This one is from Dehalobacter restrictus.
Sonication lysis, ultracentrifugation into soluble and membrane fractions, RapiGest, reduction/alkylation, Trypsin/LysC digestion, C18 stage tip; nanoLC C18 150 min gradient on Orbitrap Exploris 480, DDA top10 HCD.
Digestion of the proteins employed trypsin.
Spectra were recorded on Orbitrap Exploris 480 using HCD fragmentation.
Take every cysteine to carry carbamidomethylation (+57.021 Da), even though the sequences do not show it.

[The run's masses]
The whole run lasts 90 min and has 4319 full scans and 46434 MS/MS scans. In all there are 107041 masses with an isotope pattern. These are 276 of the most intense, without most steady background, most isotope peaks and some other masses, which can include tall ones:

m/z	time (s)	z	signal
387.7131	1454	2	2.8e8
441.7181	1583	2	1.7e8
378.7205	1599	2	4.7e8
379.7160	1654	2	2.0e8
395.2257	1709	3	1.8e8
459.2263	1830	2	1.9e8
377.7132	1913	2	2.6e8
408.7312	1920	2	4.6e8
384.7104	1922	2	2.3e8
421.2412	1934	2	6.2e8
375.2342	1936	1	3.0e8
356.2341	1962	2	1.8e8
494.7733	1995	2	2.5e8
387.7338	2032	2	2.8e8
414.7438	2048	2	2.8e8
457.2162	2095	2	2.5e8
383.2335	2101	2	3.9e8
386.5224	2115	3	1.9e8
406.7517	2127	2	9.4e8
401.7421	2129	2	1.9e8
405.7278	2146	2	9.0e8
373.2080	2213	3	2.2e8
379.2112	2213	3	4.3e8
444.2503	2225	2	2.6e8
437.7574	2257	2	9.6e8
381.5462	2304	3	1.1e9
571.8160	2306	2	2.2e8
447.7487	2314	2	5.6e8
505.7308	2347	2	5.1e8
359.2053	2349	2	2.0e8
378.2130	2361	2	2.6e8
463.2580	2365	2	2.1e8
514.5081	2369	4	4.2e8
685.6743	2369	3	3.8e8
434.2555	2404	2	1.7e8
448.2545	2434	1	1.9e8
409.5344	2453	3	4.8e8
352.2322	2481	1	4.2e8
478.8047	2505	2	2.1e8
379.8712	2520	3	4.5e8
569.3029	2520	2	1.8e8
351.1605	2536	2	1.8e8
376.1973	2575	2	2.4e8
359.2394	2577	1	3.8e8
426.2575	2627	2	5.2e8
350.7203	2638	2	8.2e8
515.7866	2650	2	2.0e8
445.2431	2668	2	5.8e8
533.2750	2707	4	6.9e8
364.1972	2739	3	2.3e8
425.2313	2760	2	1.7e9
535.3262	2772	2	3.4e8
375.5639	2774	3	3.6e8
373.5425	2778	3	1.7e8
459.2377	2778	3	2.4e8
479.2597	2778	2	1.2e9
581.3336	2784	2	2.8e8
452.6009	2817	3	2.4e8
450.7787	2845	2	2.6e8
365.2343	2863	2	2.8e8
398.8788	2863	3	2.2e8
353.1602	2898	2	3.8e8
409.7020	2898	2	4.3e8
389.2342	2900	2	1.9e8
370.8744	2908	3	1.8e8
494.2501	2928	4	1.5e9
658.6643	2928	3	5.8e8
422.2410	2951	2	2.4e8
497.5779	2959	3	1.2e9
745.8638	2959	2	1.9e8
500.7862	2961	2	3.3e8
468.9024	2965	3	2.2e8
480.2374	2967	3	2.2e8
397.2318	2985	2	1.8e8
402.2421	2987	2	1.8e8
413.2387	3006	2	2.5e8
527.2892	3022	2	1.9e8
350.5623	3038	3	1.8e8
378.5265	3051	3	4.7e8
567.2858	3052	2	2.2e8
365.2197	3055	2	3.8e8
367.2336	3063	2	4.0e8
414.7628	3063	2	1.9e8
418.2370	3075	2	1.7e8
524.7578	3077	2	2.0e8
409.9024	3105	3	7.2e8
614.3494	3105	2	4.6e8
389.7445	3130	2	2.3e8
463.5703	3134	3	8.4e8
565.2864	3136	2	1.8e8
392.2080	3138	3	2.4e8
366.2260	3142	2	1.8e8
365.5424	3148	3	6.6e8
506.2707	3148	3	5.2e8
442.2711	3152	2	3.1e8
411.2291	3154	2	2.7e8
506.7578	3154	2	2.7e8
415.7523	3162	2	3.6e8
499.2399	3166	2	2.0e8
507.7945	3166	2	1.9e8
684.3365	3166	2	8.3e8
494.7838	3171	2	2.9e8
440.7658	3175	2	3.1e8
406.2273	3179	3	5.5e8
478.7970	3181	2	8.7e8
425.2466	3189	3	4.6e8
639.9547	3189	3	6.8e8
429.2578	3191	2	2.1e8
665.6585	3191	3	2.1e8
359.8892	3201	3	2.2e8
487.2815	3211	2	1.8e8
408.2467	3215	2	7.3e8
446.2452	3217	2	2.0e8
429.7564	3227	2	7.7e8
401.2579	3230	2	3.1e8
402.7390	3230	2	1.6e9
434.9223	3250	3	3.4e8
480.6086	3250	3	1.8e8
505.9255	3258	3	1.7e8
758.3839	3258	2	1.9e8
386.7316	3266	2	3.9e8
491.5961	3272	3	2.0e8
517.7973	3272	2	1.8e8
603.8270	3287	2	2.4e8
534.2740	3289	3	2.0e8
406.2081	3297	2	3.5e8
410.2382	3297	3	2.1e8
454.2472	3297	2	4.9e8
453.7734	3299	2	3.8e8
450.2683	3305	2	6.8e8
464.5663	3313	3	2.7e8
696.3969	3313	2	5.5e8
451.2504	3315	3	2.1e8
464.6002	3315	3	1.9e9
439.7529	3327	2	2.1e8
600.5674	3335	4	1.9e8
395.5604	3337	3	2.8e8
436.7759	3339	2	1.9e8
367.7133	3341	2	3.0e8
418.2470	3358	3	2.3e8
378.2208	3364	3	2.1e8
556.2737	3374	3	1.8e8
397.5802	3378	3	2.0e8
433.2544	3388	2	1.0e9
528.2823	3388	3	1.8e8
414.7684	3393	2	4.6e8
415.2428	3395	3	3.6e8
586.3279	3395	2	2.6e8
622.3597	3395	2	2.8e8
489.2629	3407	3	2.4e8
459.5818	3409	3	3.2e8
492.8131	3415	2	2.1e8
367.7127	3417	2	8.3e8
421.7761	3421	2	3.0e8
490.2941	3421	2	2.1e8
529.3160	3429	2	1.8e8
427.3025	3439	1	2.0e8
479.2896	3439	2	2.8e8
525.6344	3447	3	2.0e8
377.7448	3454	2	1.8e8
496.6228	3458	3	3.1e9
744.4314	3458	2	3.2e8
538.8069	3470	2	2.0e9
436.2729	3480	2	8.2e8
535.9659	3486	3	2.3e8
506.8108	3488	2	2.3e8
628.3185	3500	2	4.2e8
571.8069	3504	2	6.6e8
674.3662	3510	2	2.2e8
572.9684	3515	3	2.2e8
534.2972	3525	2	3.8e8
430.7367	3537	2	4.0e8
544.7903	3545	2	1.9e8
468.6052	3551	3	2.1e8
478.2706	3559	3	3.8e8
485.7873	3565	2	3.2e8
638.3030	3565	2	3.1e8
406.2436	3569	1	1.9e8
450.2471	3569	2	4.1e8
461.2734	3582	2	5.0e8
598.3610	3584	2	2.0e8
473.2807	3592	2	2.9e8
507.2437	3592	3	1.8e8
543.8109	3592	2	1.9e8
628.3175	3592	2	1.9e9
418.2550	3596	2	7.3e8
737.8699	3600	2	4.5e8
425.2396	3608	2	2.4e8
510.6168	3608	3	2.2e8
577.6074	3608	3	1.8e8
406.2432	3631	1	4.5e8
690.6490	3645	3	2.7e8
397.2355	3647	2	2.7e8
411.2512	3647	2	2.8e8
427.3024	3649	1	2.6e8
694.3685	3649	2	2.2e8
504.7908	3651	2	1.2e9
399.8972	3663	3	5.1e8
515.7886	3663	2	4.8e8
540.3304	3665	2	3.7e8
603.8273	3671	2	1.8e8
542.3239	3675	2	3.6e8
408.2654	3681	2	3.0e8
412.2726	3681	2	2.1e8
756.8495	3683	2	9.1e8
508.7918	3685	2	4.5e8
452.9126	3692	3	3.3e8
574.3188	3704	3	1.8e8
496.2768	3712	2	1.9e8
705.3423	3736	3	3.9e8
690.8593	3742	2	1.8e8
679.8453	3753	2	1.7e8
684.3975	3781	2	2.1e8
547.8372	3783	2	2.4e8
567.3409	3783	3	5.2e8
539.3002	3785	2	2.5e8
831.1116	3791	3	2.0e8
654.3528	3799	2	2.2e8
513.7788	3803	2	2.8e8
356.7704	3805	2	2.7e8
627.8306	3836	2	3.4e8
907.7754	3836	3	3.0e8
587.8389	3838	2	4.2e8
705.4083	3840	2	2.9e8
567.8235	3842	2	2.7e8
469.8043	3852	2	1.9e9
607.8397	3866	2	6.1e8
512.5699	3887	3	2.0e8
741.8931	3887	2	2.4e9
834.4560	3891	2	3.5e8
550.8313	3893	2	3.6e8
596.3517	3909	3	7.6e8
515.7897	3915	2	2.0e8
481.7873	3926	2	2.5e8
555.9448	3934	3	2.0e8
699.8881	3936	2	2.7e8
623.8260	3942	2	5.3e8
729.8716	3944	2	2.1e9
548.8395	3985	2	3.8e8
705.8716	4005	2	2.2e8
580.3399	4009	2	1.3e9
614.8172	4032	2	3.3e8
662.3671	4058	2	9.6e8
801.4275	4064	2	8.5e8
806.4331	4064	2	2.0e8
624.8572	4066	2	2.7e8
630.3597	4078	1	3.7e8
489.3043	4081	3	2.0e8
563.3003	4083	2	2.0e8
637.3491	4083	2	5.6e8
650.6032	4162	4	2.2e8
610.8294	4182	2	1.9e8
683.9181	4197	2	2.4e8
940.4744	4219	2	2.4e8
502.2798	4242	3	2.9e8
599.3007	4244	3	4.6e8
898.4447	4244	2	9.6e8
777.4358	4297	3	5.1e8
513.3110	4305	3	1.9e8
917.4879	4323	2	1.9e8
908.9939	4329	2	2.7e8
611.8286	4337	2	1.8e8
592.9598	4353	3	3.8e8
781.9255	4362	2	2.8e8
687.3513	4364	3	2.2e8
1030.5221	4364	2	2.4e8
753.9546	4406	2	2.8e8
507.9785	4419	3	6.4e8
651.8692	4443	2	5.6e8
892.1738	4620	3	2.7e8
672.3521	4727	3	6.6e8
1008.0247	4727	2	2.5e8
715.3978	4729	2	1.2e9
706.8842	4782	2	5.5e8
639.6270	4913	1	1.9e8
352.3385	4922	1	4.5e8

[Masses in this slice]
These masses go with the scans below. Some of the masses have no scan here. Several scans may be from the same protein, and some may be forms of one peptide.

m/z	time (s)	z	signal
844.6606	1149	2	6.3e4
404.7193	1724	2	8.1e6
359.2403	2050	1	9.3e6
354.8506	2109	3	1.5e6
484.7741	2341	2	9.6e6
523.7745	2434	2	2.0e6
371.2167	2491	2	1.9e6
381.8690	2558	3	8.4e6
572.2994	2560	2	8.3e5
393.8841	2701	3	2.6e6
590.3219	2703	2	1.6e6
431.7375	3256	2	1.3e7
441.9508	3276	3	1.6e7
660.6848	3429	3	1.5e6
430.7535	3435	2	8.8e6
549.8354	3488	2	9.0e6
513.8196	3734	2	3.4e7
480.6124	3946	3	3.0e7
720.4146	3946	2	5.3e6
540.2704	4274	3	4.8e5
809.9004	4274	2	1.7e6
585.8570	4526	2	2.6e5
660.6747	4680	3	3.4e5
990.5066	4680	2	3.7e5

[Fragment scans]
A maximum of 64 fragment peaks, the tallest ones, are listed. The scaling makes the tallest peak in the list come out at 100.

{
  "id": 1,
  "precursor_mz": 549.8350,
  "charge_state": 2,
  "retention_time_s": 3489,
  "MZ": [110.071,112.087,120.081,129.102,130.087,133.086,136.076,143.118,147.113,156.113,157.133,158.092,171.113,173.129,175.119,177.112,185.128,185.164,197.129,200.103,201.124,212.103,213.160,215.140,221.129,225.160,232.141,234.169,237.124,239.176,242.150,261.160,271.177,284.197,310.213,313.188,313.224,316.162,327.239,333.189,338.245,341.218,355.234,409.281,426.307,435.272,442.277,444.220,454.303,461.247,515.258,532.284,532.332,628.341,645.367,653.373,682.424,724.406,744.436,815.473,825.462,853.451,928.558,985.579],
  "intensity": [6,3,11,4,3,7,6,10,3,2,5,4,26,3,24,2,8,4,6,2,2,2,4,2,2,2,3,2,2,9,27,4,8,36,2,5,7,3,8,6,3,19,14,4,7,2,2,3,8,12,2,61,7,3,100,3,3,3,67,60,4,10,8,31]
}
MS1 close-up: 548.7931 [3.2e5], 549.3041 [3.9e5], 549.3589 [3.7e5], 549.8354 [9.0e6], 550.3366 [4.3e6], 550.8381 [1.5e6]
Leading candidate: IGLAVIAQTGR (0.99)
From: Pyrimidine-nucleoside phosphorylase (GQ588_07025, A0A857DI64)
Explained peaks: 645.367 y6 | 744.436 y7 | 532.284 y5 | 815.473 y8 | 284.197 b3 | 985.579 y10 | 242.150 internal-GLA | 171.113 b2 | 175.119 y1 | 341.218 internal-GLAV | 355.234 b4 | 461.247 y4 | 143.118 a2 | 185.128 internal-LA | 327.239 a4 | 928.558 y9 | 454.303 b5 | 426.307 a5 | 333.189 y3 | 157.133 internal-LA-CO | 313.188 internal-IAQ | 158.092 y1-NH3 | 185.164 internal-VI-CO | 213.160 internal-VI | 628.341 y6-NH3 | 316.162 y3-NH3 | 232.141 y2 | 444.220 y4-NH3 | 112.087 imm. R-NH3 | 515.258 y5-NH3 | 200.103 internal-AQ

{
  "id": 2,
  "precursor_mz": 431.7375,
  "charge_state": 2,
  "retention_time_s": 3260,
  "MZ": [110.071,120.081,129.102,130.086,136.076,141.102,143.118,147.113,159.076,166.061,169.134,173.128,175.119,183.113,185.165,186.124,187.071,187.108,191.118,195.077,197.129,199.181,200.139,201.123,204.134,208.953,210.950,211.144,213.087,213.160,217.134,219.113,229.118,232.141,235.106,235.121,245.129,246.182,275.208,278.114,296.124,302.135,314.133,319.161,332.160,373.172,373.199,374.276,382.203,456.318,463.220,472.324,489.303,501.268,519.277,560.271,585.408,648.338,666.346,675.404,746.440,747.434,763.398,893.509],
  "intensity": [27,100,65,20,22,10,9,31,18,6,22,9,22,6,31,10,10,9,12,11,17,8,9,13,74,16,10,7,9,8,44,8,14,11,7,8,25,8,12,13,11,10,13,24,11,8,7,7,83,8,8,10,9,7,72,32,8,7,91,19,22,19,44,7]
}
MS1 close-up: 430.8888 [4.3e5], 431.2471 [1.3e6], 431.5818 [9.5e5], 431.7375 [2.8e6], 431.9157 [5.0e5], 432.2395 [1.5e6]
Leading candidate: VPFSLDGK (0.95)
From: Bifunctional protein PyrR (pyrR, A0A857DIK2)
Explained peaks: 120.081 imm. F | 666.346 y6 | 382.203 y7++ | 204.134 y2 | 519.277 y5 | 129.102 y1-H2O | 217.134 internal-PF-CO | 763.398 y7 | 560.271 internal-PFSLD | 147.113 y1 | 245.129 internal-PF | 319.161 y3 | 169.134 a2 | 130.086 y1-NH3 | 197.129 b2 | 229.118 internal-LD | 201.123 internal-SL | 332.160 internal-PFS | 186.124 y2-H2O | 302.135 y3-NH3 | 173.128 internal-SL-CO | 187.108 y2-NH3 | 463.220 internal-FSLD | 373.172 internal-SLDG | 648.338 y6-H2O | 235.106 internal-FS | 373.199 y7-H2O++ | 501.268 y5-H2O | 183.113 internal-SL-H2O

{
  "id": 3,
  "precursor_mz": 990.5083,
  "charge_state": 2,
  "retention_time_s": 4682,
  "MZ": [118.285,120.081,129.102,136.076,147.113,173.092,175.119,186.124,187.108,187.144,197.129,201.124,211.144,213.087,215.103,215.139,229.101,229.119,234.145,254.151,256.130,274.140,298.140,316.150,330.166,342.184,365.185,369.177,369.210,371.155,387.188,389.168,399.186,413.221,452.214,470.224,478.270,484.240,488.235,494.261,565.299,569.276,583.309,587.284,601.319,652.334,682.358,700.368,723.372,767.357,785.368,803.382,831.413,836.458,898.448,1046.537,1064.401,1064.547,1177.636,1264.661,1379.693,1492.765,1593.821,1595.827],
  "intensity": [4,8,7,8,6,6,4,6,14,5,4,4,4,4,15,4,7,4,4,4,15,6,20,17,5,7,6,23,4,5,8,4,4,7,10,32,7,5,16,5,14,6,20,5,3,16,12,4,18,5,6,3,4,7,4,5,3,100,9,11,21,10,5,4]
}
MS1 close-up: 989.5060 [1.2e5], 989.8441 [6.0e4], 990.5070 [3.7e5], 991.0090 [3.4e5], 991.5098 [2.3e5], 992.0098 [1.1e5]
Leading candidate: DVTATIDSIPMIASSIMSK (0.99)
From: Pyrimidine-nucleoside phosphorylase (GQ588_07025, A0A857DI64)
Explained peaks: 1064.547 y10 | 470.224 b5-H2O | 369.177 b4-H2O | 1379.693 y13 | 298.140 b3-H2O | 583.309 b6-H2O | 723.372 y7 | 316.150 b3 | 652.334 y6 | 488.235 b5 | 256.130 internal-TAT-H2O | 215.103 b2 | 565.299 y5 | 187.108 a2 | 1264.661 y12 | 1492.765 y14 | 1177.636 y11 | 387.188 b4 | 836.458 y8 | 342.184 internal-IPM | 413.221 internal-PMIA | 478.270 y4 | 129.102 y1-H2O | 229.101 internal-PM | 147.113 y1 | 365.185 y3 | 274.140 internal-TAT | 785.368 b8-H2O | 173.092 internal-TA | 587.284 internal-PMIASS | 330.166 internal-TID | 1593.821 y15 | 1046.537 y10-H2O | 187.144 internal-TI-CO | 234.145 y2 | 201.124 internal-VT | 898.448 b9-H2O | 197.129 internal-TI-H2O | 215.139 internal-TI | 211.144 internal-IP | 229.119 internal-ID | 601.319 b6 | 803.382 b8

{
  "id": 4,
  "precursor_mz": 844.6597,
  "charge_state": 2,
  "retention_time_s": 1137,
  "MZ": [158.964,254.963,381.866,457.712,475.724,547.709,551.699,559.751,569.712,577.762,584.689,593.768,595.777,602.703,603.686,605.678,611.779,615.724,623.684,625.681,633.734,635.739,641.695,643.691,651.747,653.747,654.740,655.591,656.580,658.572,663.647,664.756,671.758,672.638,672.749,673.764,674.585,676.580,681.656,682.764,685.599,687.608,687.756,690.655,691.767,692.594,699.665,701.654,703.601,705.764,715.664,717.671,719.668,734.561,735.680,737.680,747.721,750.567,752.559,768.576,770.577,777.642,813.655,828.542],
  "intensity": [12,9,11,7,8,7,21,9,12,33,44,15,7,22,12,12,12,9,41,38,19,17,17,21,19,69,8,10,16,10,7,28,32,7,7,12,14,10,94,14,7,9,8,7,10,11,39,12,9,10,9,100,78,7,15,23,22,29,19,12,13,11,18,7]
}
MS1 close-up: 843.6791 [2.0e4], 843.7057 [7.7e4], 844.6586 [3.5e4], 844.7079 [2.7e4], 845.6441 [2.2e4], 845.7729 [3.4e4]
Leading candidate: not identified

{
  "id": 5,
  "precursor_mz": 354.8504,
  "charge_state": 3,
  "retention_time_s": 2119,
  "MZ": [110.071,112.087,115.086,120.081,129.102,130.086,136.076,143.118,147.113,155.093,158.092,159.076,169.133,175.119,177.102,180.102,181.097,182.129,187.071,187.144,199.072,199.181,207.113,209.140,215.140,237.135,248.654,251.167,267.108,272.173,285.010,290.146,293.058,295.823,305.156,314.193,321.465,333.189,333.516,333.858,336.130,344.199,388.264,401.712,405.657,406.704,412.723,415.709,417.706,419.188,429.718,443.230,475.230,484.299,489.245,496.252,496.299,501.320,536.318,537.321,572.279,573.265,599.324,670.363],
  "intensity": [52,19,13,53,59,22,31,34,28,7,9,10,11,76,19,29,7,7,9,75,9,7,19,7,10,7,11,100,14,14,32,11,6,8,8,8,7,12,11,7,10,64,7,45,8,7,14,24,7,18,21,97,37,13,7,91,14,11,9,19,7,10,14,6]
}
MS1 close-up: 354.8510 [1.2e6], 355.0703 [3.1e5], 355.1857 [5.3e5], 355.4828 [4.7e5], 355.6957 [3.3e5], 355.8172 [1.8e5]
Leading candidate: IM[Oxidation]DADGIRR (0.99)
From: Bifunctional protein PyrR (pyrR, A0A857DIK2)
Explained peaks: 251.167 y4++ | 443.230 y8-CH4SO++ | 175.119 y1 | 344.199 y6++ | 401.712 y7++ | 475.230 y8++ | 112.087 imm. R-NH3 | 599.324 y5-NH3 | 484.299 y4-NH3 | 501.320 y4 | 333.516 p-CH4SO+++ | 158.092 y1-NH3 | 314.193 y2-NH3 | 670.363 y6-NH3

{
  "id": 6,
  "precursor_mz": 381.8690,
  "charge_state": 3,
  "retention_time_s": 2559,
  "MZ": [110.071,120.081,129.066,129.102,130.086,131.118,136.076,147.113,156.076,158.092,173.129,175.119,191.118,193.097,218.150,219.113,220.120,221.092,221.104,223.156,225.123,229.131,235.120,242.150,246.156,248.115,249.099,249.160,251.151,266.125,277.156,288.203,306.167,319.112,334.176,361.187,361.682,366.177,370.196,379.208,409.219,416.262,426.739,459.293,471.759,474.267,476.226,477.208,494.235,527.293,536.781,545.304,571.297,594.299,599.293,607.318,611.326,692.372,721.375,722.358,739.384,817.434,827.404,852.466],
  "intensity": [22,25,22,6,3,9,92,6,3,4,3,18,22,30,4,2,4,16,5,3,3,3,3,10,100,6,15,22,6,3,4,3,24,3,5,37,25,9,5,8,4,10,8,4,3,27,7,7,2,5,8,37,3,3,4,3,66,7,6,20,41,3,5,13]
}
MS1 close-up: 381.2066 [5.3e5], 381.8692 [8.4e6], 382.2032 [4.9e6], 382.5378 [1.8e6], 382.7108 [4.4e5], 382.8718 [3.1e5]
Leading candidate: AGYIQHIDAR (0.99)
From: Pyrimidine-nucleoside phosphorylase (GQ588_07025, A0A857DI64)
Explained peaks: 246.156 y2 | 136.076 imm. Y | 611.326 y5 | 739.384 y6 | 193.097 internal-GY-CO | 474.267 y4 | 361.682 y6-NH3++ | 306.167 y5++ | 110.071 imm. H | 249.160 internal-YI-CO | 129.066 b2 | 722.358 y6-NH3 | 175.119 y1 | 221.092 internal-GY | 852.466 y7 | 242.150 internal-IQ | 366.177 internal-HID | 426.739 y7++ | 379.208 internal-IQH | 536.781 y9++ | 721.375 y6-H2O | 251.151 internal-HI | 334.176 internal-GYI | 370.196 y6++ | 158.092 y1-NH3 | 277.156 internal-YI | 266.125 internal-QH | 223.156 internal-HI-CO | 229.131 y2-NH3 | 594.299 y5-NH3 | 494.235 internal-QHID

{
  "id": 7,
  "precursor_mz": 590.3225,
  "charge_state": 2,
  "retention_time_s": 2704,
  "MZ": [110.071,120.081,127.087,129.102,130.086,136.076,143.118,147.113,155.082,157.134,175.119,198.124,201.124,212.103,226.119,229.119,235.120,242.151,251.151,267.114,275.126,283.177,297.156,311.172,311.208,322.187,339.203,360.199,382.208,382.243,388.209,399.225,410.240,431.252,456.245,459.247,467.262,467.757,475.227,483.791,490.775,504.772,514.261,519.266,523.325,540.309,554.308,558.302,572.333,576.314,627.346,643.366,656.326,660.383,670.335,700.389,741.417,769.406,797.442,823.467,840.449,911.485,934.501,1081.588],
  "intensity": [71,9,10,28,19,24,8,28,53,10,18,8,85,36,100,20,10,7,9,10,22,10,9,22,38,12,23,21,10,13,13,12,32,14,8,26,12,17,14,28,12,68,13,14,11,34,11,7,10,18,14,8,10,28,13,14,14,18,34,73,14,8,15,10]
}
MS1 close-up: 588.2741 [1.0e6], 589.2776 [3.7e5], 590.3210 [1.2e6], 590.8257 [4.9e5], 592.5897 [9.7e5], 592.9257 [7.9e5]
Leading candidate: DIQPVLHETK (0.99)
From: Bifunctional protein PyrR (pyrR, A0A857DIK2)
Explained peaks: 201.124 a2 | 823.467 y7 | 110.071 imm. H | 129.102 y1-H2O | 147.113 y1 | 339.203 internal-IQP | 229.119 b2 | 130.086 y1-NH3 | 576.314 internal-PVLHE | 467.757 y8-NH3++ | 934.501 y8-NH3 | 627.346 y5 | 514.261 y4 | 467.262 y8-H2O++

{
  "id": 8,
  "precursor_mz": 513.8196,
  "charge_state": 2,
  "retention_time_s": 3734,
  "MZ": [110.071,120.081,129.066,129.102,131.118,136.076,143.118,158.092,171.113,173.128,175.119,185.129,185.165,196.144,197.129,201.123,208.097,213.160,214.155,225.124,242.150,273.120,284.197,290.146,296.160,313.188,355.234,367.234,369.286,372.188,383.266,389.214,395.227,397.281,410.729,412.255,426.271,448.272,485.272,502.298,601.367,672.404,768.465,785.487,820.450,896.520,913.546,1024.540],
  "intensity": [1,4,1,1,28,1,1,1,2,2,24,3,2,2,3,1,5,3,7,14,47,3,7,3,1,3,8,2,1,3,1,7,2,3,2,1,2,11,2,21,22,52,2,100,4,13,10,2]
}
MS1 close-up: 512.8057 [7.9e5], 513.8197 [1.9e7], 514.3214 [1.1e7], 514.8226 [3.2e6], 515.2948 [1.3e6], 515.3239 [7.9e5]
Leading candidate: IQLAVLVDR (0.99)
From: Bifunctional protein PyrR (pyrR, A0A857DIK2)
Explained peaks: 785.487 y7 | 672.404 y6 | 242.150 b2 | 175.119 y1 | 601.367 y5 | 502.298 y4 | 225.124 b2-NH3 | 896.520 y8-NH3 | 448.272 y8-H2O++ | 913.546 y8 | 355.234 b3 | 389.214 y3 | 284.197 internal-LAV | 214.155 a2 | 397.281 internal-LAVL | 290.146 y2 | 273.120 y2-NH3 | 313.188 internal-QLA | 372.188 y3-NH3 | 185.129 internal-LA | 213.160 internal-VL | 485.272 y4-NH3 | 426.271 b4 | 171.113 internal-AV | 768.465 y7-NH3 | 185.165 internal-VL-CO | 383.266 internal-AVLV | 143.118 internal-AV-CO | 158.092 y1-NH3 | 412.255 internal-QLAV

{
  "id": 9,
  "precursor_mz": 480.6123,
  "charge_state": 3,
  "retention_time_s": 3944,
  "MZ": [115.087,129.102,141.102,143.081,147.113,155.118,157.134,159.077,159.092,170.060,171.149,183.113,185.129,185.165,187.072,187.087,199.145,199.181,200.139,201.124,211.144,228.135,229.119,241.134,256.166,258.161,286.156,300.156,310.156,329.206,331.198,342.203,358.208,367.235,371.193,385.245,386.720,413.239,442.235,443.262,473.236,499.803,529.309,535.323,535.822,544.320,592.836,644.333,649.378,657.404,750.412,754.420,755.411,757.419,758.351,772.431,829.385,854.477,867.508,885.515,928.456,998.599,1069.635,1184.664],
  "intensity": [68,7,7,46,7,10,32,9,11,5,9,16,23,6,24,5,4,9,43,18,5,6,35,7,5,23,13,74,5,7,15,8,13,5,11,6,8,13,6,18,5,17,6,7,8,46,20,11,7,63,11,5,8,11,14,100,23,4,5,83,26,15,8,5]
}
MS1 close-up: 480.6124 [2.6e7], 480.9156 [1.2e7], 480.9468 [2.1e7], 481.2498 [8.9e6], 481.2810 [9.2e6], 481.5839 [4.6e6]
Leading candidate: AALDALLDLGRPSK (0.99)
From: Bifunctional protein PyrR (pyrR, A0A857DIK2)
Explained peaks: 772.431 y7 | 885.515 y8 | 300.156 internal-ALD | 115.087 a2 | 657.404 y6 | 544.320 y5 | 143.081 b2 | 229.119 internal-LD | 157.134 internal-AL-CO | 187.072 internal-DA | 185.129 internal-AL | 592.836 y11++ | 201.124 internal-LD-CO | 443.262 y8++ | 499.803 y9++ | 998.599 y9 | 331.198 y3 | 413.239 internal-LDAL | 371.193 b4 | 159.077 internal-DA-CO | 535.822 y10++ isotope | 342.203 internal-LLD | 1069.635 y10 | 386.720 y7++ | 755.411 y7-NH3 | 129.102 y1-H2O | 329.206 y6++ | 535.323 y10++ | 649.378 y12++ | 147.113 y1 | 1184.664 y11 | 256.166 b3 | 754.420 y7-H2O | 867.508 y8-H2O

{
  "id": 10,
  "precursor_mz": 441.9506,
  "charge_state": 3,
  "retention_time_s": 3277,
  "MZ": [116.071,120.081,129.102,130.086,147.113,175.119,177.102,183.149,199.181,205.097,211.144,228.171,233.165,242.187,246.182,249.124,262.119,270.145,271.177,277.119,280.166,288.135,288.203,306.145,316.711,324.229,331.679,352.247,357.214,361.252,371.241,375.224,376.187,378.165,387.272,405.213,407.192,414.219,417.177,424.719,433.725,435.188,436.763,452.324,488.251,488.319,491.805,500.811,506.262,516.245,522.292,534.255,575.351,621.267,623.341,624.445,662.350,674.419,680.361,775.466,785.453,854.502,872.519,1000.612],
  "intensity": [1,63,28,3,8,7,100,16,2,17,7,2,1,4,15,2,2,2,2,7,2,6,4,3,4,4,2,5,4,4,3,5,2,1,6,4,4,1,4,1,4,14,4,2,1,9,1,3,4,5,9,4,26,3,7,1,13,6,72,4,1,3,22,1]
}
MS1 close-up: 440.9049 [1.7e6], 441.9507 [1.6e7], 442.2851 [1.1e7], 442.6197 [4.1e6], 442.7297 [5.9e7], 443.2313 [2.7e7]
Leading candidate: PLLKPTVSTVIR (0.99)
From: Pyrimidine-nucleoside phosphorylase (GQ588_07025, A0A857DI64)
Explained peaks: 575.351 y5 | 872.519 y8 | 183.149 a2 | 488.319 y4 | 211.144 b2 | 175.119 y1 | 674.419 y6 | 387.272 y3 | 436.763 y8++ | 775.466 y7 | 324.229 b3 | 288.203 y2 | 316.711 b6-H2O++ | 854.502 y8-H2O | 500.811 y9++ | 271.177 y2-NH3 | 452.324 b4 | 1000.612 y9 | 491.805 y9-H2O++

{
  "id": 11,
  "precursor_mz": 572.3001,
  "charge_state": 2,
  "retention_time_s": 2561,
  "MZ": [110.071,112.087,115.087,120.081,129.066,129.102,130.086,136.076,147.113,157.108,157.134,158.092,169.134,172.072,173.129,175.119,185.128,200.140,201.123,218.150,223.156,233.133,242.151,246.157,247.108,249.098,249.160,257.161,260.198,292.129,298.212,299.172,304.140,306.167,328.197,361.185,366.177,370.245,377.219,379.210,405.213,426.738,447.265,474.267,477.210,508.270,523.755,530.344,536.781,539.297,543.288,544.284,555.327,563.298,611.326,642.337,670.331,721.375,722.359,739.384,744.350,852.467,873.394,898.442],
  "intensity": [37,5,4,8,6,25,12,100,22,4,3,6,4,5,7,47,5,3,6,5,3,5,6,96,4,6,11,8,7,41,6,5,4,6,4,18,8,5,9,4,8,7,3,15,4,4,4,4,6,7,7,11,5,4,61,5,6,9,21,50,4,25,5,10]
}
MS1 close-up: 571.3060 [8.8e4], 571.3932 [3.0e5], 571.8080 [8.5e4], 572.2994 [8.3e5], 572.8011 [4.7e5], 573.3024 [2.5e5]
The same neutral mass as scan 6, in a different charge state and at about the same time. Shared peaks include that scan's y2, y4, y5, y5++, y6, y7, y7++ and y9++.
Leading candidate: AGYIQHIDAR (0.99)
From: Pyrimidine-nucleoside phosphorylase (GQ588_07025, A0A857DI64)
Explained peaks: 136.076 imm. Y | 246.157 y2 | 611.326 y5 | 739.384 y6 | 175.119 y1 | 292.129 b3 | 110.071 imm. H | 852.467 y7 | 722.359 y6-NH3 | 361.185 y3 | 474.267 y4 | 898.442 b8 | 721.375 y6-H2O | 377.219 a4 | 366.177 internal-HID | 405.213 b4 | 426.738 y7++ | 158.092 y1-NH3 | 306.167 y5++ | 670.331 b6 | 242.151 internal-IQ | 536.781 y9++ | 129.066 b2 | 642.337 a6 | 112.087 imm. R-NH3 | 379.210 internal-IQH | 563.298 p-H2O++ | 508.270 y8++ | 157.108 y1-H2O

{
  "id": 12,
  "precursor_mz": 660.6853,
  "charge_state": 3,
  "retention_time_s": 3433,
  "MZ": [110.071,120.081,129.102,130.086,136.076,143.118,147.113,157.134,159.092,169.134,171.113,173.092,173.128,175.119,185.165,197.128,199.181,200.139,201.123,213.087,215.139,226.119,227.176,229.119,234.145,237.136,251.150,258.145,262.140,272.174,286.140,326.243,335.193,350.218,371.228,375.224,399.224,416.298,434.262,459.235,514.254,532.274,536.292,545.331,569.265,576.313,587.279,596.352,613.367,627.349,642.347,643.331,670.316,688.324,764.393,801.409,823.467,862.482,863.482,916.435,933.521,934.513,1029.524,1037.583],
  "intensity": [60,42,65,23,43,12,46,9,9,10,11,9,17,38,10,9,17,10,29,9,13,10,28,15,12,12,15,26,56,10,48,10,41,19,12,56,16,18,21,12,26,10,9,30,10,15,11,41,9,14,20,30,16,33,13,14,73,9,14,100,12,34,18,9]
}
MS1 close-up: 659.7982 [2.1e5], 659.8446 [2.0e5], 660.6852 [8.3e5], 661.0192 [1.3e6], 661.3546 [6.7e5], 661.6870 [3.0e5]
Relative to scan 7, the neutral mass is about 800.40 Da heavier. Shared peaks include that scan's y1, y5 and y7. Moved by the same mass: that scan's b2 to 1029.524 (b9 here).
Leading candidate: RDDLSTIDIQPVLHETK (0.99)
From: Bifunctional protein PyrR (pyrR, A0A857DIK2)
Explained peaks: 916.435 b8 | 823.467 y7 | 129.102 y1-H2O | 110.071 imm. H | 147.113 y1 | 688.324 b6 | 130.086 y1-NH3 | 350.218 internal-VLH | 1029.524 b9 | 670.316 b6-H2O | 576.313 internal-PVLHE | 801.409 b7 | 627.349 y5 | 933.521 y8-H2O | 587.279 b5 | 569.265 b5-H2O

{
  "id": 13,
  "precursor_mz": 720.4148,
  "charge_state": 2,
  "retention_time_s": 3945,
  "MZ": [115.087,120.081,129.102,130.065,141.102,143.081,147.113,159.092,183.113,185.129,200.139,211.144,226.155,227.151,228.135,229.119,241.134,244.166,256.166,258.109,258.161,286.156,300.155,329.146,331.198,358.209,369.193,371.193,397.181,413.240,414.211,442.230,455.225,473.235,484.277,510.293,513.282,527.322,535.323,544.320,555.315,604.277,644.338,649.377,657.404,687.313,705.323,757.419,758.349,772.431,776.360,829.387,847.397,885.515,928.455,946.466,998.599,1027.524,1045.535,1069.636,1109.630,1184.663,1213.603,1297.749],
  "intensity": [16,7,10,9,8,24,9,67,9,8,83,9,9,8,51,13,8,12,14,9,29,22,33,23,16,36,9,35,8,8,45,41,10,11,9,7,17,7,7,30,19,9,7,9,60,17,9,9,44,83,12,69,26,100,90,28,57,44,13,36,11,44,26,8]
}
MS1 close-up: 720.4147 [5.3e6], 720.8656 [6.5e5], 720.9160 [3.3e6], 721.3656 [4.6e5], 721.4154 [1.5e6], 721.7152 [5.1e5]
Same neutral mass as scan 9, in a different charge state and at about the same time. The peaks in common include that scan's y6, y7, y8, y9, y10, y10++, y11 and y12++.
Leading candidate: AALDALLDLGRPSK (0.99)
From: Bifunctional protein PyrR (pyrR, A0A857DIK2)
Explained peaks: 885.515 y8 | 772.431 y7 | 657.404 y6 | 998.599 y9 | 1184.663 y11 | 442.230 b5 | 1069.636 y10 | 371.193 b4 | 300.155 internal-ALD | 544.320 y5 | 143.081 b2 | 555.315 b6 | 331.198 y3 | 115.087 a2 | 256.166 b3 | 1109.630 b11 | 129.102 y1-H2O | 649.377 y12++ | 147.113 y1 | 1297.749 y12 | 413.240 internal-LDAL | 527.322 a6 | 535.323 y10++

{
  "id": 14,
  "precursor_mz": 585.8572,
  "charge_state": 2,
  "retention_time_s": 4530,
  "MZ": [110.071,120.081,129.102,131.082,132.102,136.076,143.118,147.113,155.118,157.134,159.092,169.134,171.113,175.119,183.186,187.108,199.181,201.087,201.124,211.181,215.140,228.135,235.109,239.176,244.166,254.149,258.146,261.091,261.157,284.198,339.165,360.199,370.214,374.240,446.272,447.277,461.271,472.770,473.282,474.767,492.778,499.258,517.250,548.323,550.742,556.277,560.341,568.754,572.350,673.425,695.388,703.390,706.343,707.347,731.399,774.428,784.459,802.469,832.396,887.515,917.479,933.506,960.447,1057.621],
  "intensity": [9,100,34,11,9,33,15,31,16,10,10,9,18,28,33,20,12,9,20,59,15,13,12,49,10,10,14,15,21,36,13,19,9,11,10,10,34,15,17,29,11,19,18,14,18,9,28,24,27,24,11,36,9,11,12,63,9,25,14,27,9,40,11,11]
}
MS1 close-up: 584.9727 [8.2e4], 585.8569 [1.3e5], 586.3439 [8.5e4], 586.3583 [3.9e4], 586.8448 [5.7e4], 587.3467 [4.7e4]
Leading candidate: IGLLAMVLGAGR (0.99)
From: Pyrimidine-nucleoside phosphorylase (GQ588_07025, A0A857DI64)
Explained peaks: 774.428 y8 | 284.198 b3 | 703.390 y7 | 175.119 y1 | 887.515 y9 | 572.350 y6 | 360.199 y4 | 171.113 b2 | 473.282 y5 | 143.118 a2 | 1057.621 y11

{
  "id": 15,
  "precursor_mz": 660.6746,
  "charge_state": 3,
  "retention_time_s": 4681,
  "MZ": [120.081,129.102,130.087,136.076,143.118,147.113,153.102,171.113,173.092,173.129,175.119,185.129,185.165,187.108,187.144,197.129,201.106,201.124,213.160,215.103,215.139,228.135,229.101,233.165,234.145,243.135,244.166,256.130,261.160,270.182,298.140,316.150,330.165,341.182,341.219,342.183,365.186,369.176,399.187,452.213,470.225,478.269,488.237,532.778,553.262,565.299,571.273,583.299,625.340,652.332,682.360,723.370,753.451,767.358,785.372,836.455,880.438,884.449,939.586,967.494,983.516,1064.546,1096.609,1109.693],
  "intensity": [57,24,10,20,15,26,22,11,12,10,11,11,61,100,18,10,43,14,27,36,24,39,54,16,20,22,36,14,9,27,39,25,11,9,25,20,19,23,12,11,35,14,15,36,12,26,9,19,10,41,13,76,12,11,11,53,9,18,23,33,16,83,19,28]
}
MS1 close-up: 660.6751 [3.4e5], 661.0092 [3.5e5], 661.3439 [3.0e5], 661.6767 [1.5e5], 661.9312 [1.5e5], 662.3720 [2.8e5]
Same neutral mass as scan 3, in a different charge state and at about the same time. Shared peaks include scan 3's y2, y3, y4, y5, y6, y7, y8 and y10.
Leading candidate: DVTATIDSIPMIASSIMSK (0.99)
From: Pyrimidine-nucleoside phosphorylase (GQ588_07025, A0A857DI64)
Explained peaks: 187.108 a2 | 1064.546 y10 | 723.370 y7 | 229.101 internal-PM | 836.455 y8 | 201.106 internal-PM-CO | 652.332 y6 | 298.140 b3-H2O | 215.103 b2 | 532.778 y10++ | 470.225 b5-H2O | 967.494 y9 | 565.299 y5 | 147.113 y1 | 316.150 b3 | 129.102 y1-H2O | 215.139 internal-TI | 369.176 b4-H2O | 342.183 internal-IPM | 234.145 y2 | 365.186 y3 | 187.144 internal-TI-CO | 488.237 b5 | 478.269 y4 | 201.124 internal-VT | 173.092 internal-TA | 785.372 b8-H2O | 330.165 internal-TID | 185.129 internal-IA | 130.087 y1-NH3 | 173.129 internal-VT-CO | 197.129 internal-TI-H2O

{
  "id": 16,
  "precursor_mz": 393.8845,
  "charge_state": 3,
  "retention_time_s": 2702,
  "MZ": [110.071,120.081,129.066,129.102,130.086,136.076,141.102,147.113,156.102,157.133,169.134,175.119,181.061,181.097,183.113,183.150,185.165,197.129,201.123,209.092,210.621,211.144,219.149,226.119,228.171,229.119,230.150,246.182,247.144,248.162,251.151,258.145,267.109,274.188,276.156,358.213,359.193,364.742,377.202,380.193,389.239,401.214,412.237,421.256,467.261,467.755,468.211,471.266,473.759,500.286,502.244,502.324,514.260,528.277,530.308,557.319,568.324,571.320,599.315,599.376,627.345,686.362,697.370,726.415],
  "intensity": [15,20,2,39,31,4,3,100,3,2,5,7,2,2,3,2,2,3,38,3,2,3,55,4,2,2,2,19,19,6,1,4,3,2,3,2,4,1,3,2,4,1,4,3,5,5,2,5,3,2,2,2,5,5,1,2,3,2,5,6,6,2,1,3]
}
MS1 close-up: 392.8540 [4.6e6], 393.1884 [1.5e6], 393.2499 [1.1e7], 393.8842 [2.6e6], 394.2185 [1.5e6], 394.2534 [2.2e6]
Same neutral mass as scan 7, in a different charge state and at about the same time. Recurring here: that scan's b2, y1, y4 and y5.
Leading candidate: DIQPVLHETK (0.99)
From: Bifunctional protein PyrR (pyrR, A0A857DIK2)
Explained peaks: 147.113 y1 | 129.102 y1-H2O | 201.123 a2 | 130.086 y1-NH3 | 110.071 imm. H | 627.345 y5 | 248.162 y2 | 169.134 internal-PV-CO | 467.261 y8-H2O++ | 514.260 y4 | 467.755 y8-NH3++ | 226.119 internal-QP | 412.237 y7++ | 359.193 y3-H2O | 726.415 y6 | 267.109 internal-HE | 377.202 y3 | 197.129 internal-PV | 229.119 b2 | 380.193 internal-LHE | 230.150 y2-H2O | 251.151 internal-LH

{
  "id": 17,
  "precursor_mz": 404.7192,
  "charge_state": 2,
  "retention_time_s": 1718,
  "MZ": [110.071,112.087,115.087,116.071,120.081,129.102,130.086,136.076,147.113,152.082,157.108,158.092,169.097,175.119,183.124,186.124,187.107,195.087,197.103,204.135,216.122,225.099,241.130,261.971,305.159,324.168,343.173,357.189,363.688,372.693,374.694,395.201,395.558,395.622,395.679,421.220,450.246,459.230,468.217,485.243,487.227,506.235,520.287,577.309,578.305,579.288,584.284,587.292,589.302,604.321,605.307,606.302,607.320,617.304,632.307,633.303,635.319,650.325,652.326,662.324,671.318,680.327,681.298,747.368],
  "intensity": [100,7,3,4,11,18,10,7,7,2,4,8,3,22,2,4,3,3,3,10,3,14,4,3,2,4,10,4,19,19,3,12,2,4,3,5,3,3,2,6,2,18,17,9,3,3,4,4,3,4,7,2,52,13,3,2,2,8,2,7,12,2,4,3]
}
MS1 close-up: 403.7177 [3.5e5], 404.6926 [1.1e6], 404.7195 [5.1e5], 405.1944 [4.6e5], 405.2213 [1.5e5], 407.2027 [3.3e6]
Leading candidate: RADYVGK (0.98)
From: Bifunctional protein PyrR (pyrR, A0A857DIK2)
Explained peaks: 129.102 y1-H2O | 506.235 b4 | 343.173 b3 | 204.135 y2 | 130.086 y1-NH3 | 577.309 a5 | 147.113 y1 | 136.076 imm. Y | 112.087 imm. R-NH3 | 662.324 b6 | 605.307 b5 | 587.292 b5-H2O | 186.124 y2-H2O | 187.107 y2-NH3 | 652.326 y6

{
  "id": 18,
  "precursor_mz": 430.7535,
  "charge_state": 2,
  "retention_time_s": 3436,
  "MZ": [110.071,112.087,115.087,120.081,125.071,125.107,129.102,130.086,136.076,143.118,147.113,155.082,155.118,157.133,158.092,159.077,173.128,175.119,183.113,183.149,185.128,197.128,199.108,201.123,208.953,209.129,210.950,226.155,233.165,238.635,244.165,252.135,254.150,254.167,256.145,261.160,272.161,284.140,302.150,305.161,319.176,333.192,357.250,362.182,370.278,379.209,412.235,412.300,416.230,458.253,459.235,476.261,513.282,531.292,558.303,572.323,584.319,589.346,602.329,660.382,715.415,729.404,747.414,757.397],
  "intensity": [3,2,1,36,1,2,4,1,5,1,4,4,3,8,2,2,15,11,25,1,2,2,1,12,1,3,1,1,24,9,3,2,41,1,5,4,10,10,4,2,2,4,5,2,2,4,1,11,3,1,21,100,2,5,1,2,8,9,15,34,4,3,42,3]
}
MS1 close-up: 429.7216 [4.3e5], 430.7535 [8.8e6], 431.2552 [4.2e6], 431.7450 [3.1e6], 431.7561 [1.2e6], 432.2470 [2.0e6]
Leading candidate: LSAIPGFR (0.99)
From: Pyrimidine-nucleoside phosphorylase (GQ588_07025, A0A857DI64)
Explained peaks: 476.261 y4 | 747.414 y7 | 254.150 b3-H2O | 120.081 imm. F | 660.382 y6 | 183.113 b2-H2O | 459.235 y4-NH3 | 173.128 a2 | 201.123 b2 | 175.119 y1 | 272.161 b3 | 589.346 y5 | 238.635 y4++ | 157.133 internal-AI-CO | 155.082 internal-PG | 302.150 internal-PGF | 379.209 y3 | 244.165 a3 | 729.404 y7-H2O | 158.092 y1-NH3 | 362.182 y3-NH3 | 305.161 y2-NH3 | 159.077 internal-SA | 112.087 imm. R-NH3 | 185.128 internal-AI | 572.323 y5-NH3 | 458.253 y4-H2O

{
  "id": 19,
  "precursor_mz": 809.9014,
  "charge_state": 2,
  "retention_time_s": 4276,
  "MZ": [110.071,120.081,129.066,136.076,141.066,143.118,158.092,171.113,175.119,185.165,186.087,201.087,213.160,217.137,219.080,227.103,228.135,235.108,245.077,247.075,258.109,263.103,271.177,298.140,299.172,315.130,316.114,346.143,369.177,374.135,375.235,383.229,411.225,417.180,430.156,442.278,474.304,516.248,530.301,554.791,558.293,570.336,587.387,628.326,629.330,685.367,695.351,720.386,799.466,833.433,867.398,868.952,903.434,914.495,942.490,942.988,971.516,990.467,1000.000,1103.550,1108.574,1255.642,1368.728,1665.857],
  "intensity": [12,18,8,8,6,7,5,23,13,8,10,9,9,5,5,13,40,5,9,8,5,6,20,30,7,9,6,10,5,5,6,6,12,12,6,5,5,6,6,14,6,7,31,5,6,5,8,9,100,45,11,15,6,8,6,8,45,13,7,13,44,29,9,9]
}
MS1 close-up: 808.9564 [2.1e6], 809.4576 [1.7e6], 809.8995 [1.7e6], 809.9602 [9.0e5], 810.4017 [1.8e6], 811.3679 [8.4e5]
Leading candidate: DMVAVLSSMDQPLGR (0.99)
From: Pyrimidine-nucleoside phosphorylase (GQ588_07025, A0A857DI64)
Explained peaks: 1255.642 y12-H2O | 990.467 y9 | 175.119 y1 | 1103.550 y10 | 417.180 b4 | 346.143 b3 | 247.075 b2 | 570.336 y5 | 629.330 b6 | 903.434 y8 | 516.248 b5 | 685.367 y6 | 628.326 y12-H2O++ | 158.092 y1-NH3 | 219.080 a2 | 442.278 y4

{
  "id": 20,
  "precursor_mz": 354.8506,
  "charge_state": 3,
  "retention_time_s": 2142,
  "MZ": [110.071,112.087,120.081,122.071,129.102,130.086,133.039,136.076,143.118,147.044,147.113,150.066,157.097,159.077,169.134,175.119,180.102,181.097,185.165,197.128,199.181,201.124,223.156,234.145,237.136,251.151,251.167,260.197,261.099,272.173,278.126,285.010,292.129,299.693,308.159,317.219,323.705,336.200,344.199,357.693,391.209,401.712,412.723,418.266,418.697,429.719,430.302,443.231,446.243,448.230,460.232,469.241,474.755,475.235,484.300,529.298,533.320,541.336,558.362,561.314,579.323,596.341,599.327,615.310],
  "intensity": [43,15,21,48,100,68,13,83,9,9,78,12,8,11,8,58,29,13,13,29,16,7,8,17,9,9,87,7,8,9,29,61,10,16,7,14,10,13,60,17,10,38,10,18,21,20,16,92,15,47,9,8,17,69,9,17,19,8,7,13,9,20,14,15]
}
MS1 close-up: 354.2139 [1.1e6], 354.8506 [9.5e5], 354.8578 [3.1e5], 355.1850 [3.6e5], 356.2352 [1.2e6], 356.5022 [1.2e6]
Same precursor as scan 5 and at about the same time. The peaks in common include that scan's y1, y4++, y6++, y7++ and y8++.
Leading candidate: IM[Oxidation]DADGIRR (0.98)
From: Bifunctional protein PyrR (pyrR, A0A857DIK2)
Explained peaks: 443.231 y8-CH4SO++ | 251.167 y4++ | 475.235 y8++ | 344.199 y6++ | 175.119 y1 | 401.712 y7++ | 197.128 b2-CH4SO | 112.087 imm. R-NH3 | 599.327 y5-NH3 | 484.300 y4-NH3

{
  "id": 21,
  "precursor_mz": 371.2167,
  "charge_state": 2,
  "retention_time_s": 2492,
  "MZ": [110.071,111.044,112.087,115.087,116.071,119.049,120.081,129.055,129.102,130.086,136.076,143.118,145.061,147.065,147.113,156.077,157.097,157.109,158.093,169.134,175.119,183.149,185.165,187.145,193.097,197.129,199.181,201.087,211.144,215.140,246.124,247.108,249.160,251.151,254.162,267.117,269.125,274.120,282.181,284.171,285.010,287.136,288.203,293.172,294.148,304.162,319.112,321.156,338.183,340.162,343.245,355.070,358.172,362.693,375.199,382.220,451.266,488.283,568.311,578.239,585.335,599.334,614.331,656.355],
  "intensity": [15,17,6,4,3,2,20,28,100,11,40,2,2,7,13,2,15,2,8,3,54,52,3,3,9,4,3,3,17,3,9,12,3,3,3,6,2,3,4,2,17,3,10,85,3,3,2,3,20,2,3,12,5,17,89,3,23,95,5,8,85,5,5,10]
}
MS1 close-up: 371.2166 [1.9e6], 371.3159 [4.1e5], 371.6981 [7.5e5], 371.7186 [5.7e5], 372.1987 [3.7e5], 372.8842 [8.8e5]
Leading candidate: GVPLAER (0.85)
From: Bifunctional protein PyrR (pyrR, A0A857DIK2)
Explained peaks: 129.102 a2 | 488.283 y4 | 375.199 y3 | 585.335 y5 | 293.172 y5++ | 175.119 y1 | 183.149 internal-PL-CO | 211.144 internal-PL | 157.097 b2 | 158.093 y1-NH3 | 112.087 imm. R-NH3 | 358.172 y3-NH3 | 568.311 y5-NH3 | 197.129 internal-VP | 282.181 internal-PLA | 287.136 y2-NH3 | 169.134 internal-VP-CO | 304.162 y2 | 201.087 internal-AE | 157.109 y1-H2O

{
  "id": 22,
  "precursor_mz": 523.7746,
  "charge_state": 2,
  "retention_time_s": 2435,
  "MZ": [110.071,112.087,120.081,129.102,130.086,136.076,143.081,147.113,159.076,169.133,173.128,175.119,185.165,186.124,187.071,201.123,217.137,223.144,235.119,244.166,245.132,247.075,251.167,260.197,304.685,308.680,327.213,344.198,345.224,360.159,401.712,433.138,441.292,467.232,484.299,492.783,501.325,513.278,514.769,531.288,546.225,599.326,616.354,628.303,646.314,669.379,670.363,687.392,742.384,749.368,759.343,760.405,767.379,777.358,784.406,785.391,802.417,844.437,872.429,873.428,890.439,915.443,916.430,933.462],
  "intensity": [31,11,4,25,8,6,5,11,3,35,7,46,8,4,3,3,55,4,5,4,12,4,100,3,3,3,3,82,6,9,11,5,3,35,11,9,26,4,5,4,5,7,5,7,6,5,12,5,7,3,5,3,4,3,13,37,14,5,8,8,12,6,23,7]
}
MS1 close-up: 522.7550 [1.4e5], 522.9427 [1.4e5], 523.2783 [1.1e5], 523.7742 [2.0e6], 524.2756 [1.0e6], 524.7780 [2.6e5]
Relative to scan 5, the neutral mass is about 15.99 Da lighter. Recurring here: scan 5's y1, y4, y4++, y6++ and y7++. Moved by the same mass, divided by the ion's charge: that scan's y8++ to 467.232.
Leading candidate: IMDADGIRR (0.99)
From: Bifunctional protein PyrR (pyrR, A0A857DIK2)
Explained peaks: 251.167 y4++ | 344.198 y6++ | 217.137 a2 | 175.119 y1 | 785.391 y7-NH3 | 467.232 y8++ | 501.325 y4 | 916.430 y8-NH3 | 802.417 y7 | 784.406 y7-H2O | 670.363 y6-NH3 | 245.132 b2 | 401.712 y7++ | 484.299 y4-NH3 | 112.087 imm. R-NH3 | 360.159 b3 | 873.428 b8 isotope | 872.429 b8 | 599.326 y5-NH3 | 933.462 y8 | 915.443 y8-H2O | 687.392 y6 | 546.225 b5 | 616.354 y5 | 514.769 p-H2O++ | 844.437 a8 | 669.379 y6-H2O | 433.138 internal-MDAD | 247.075 internal-MD | 159.076 internal-DA-CO | 187.071 internal-DA | 327.213 internal-GIR | 308.680 y5++

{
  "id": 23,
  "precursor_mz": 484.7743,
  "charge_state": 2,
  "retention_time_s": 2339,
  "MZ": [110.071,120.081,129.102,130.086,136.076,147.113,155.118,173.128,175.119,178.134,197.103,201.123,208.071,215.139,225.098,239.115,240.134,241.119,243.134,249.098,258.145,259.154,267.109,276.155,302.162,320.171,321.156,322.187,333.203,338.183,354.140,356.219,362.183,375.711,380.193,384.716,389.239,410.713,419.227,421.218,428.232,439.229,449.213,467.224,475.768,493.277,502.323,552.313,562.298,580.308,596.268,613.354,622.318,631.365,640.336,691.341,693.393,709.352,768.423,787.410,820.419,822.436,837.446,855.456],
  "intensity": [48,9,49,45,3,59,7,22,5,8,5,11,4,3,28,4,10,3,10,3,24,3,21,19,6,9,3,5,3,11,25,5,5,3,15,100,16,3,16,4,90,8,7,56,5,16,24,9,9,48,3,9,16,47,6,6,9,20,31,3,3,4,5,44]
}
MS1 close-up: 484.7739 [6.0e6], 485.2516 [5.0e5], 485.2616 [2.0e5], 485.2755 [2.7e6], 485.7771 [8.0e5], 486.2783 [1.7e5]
Leading candidate: ISHEILEK (0.99)
From: Bifunctional protein PyrR (pyrR, A0A857DIK2)
Explained peaks: 384.716 y6++ | 428.232 y7++ | 147.113 y1 | 467.224 b4 | 129.102 y1-H2O | 580.308 b5 | 110.071 imm. H | 631.365 y5 | 130.086 y1-NH3 | 855.456 y7 | 768.423 y6 | 225.098 internal-SH | 354.140 internal-SHE | 502.323 y4 | 258.145 y2-H2O | 173.128 a2 | 267.109 internal-HE | 276.155 y2 | 419.227 y7-H2O++ | 493.277 internal-HEIL | 389.239 y3 | 380.193 internal-HEI | 338.183 b3 | 201.123 b2 | 243.134 internal-EI | 320.171 b3-H2O | 613.354 y5-H2O | 552.313 a5 | 562.298 b5-H2O | 693.393 b6 | 439.229 a4 | 449.213 b4-H2O | 362.183 internal-HEI-H2O | 837.446 y7-H2O | 197.103 internal-SH-CO | 475.768 p-H2O++ | 356.219 internal-EIL | 822.436 b7 | 239.115 internal-HE-CO | 215.139 internal-EI-CO | 375.711 y6-H2O++ | 249.098 internal-HE-H2O

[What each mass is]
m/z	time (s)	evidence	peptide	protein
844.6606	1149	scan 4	no label	-
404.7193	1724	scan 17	RADYVGK	pyrR
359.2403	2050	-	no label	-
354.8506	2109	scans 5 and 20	IM[Oxidation]DADGIRR	pyrR
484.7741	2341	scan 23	ISHEILEK	pyrR
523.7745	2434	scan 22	IMDADGIRR	pyrR
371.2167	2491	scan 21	GVPLAER	pyrR
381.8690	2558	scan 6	AGYIQHIDAR	Pyrimidine-nucleoside phosphorylase (A0A857DI64)
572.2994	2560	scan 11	AGYIQHIDAR	Pyrimidine-nucleoside phosphorylase (A0A857DI64)
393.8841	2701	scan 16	DIQPVLHETK	pyrR
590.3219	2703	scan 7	DIQPVLHETK	pyrR
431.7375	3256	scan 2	VPFSLDGK	pyrR
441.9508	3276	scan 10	PLLKPTVSTVIR	Pyrimidine-nucleoside phosphorylase (A0A857DI64)
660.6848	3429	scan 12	RDDLSTIDIQPVLHETK	pyrR
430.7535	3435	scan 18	LSAIPGFR	Pyrimidine-nucleoside phosphorylase (A0A857DI64)
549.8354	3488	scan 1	IGLAVIAQTGR	Pyrimidine-nucleoside phosphorylase (A0A857DI64)
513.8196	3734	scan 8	IQLAVLVDR	pyrR
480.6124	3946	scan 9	AALDALLDLGRPSK	pyrR
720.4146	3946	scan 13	AALDALLDLGRPSK	pyrR
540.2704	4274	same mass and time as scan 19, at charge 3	DMVAVLSSMDQPLGR	Pyrimidine-nucleoside phosphorylase (A0A857DI64)
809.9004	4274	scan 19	DMVAVLSSMDQPLGR	Pyrimidine-nucleoside phosphorylase (A0A857DI64)
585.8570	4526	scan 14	IGLLAMVLGAGR	Pyrimidine-nucleoside phosphorylase (A0A857DI64)
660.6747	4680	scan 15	DVTATIDSIPMIASSIMSK	Pyrimidine-nucleoside phosphorylase (A0A857DI64)
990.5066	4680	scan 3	DVTATIDSIPMIASSIMSK	Pyrimidine-nucleoside phosphorylase (A0A857DI64)

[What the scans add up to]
- Scans 1, 3, 6, 10, 11, 14, 15, 18 and 19: 7 peptides of Pyrimidine-nucleoside phosphorylase (GQ588_07025, A0A857DI64). These scans cover residues 124-131, 146-156, 169-187, 231-245, 342-351, 353-364 and 422-433 of its 433 residues.
- Scans 2, 5, 7, 8, 9, 12, 13, 16, 17, 20, 21, 22 and 23: 9 peptides of Bifunctional protein PyrR (pyrR, A0A857DIK2). These scans cover residues 9-17, 22-29, 45-51, 75-99, 116-138 and 146-152 of its 181 residues.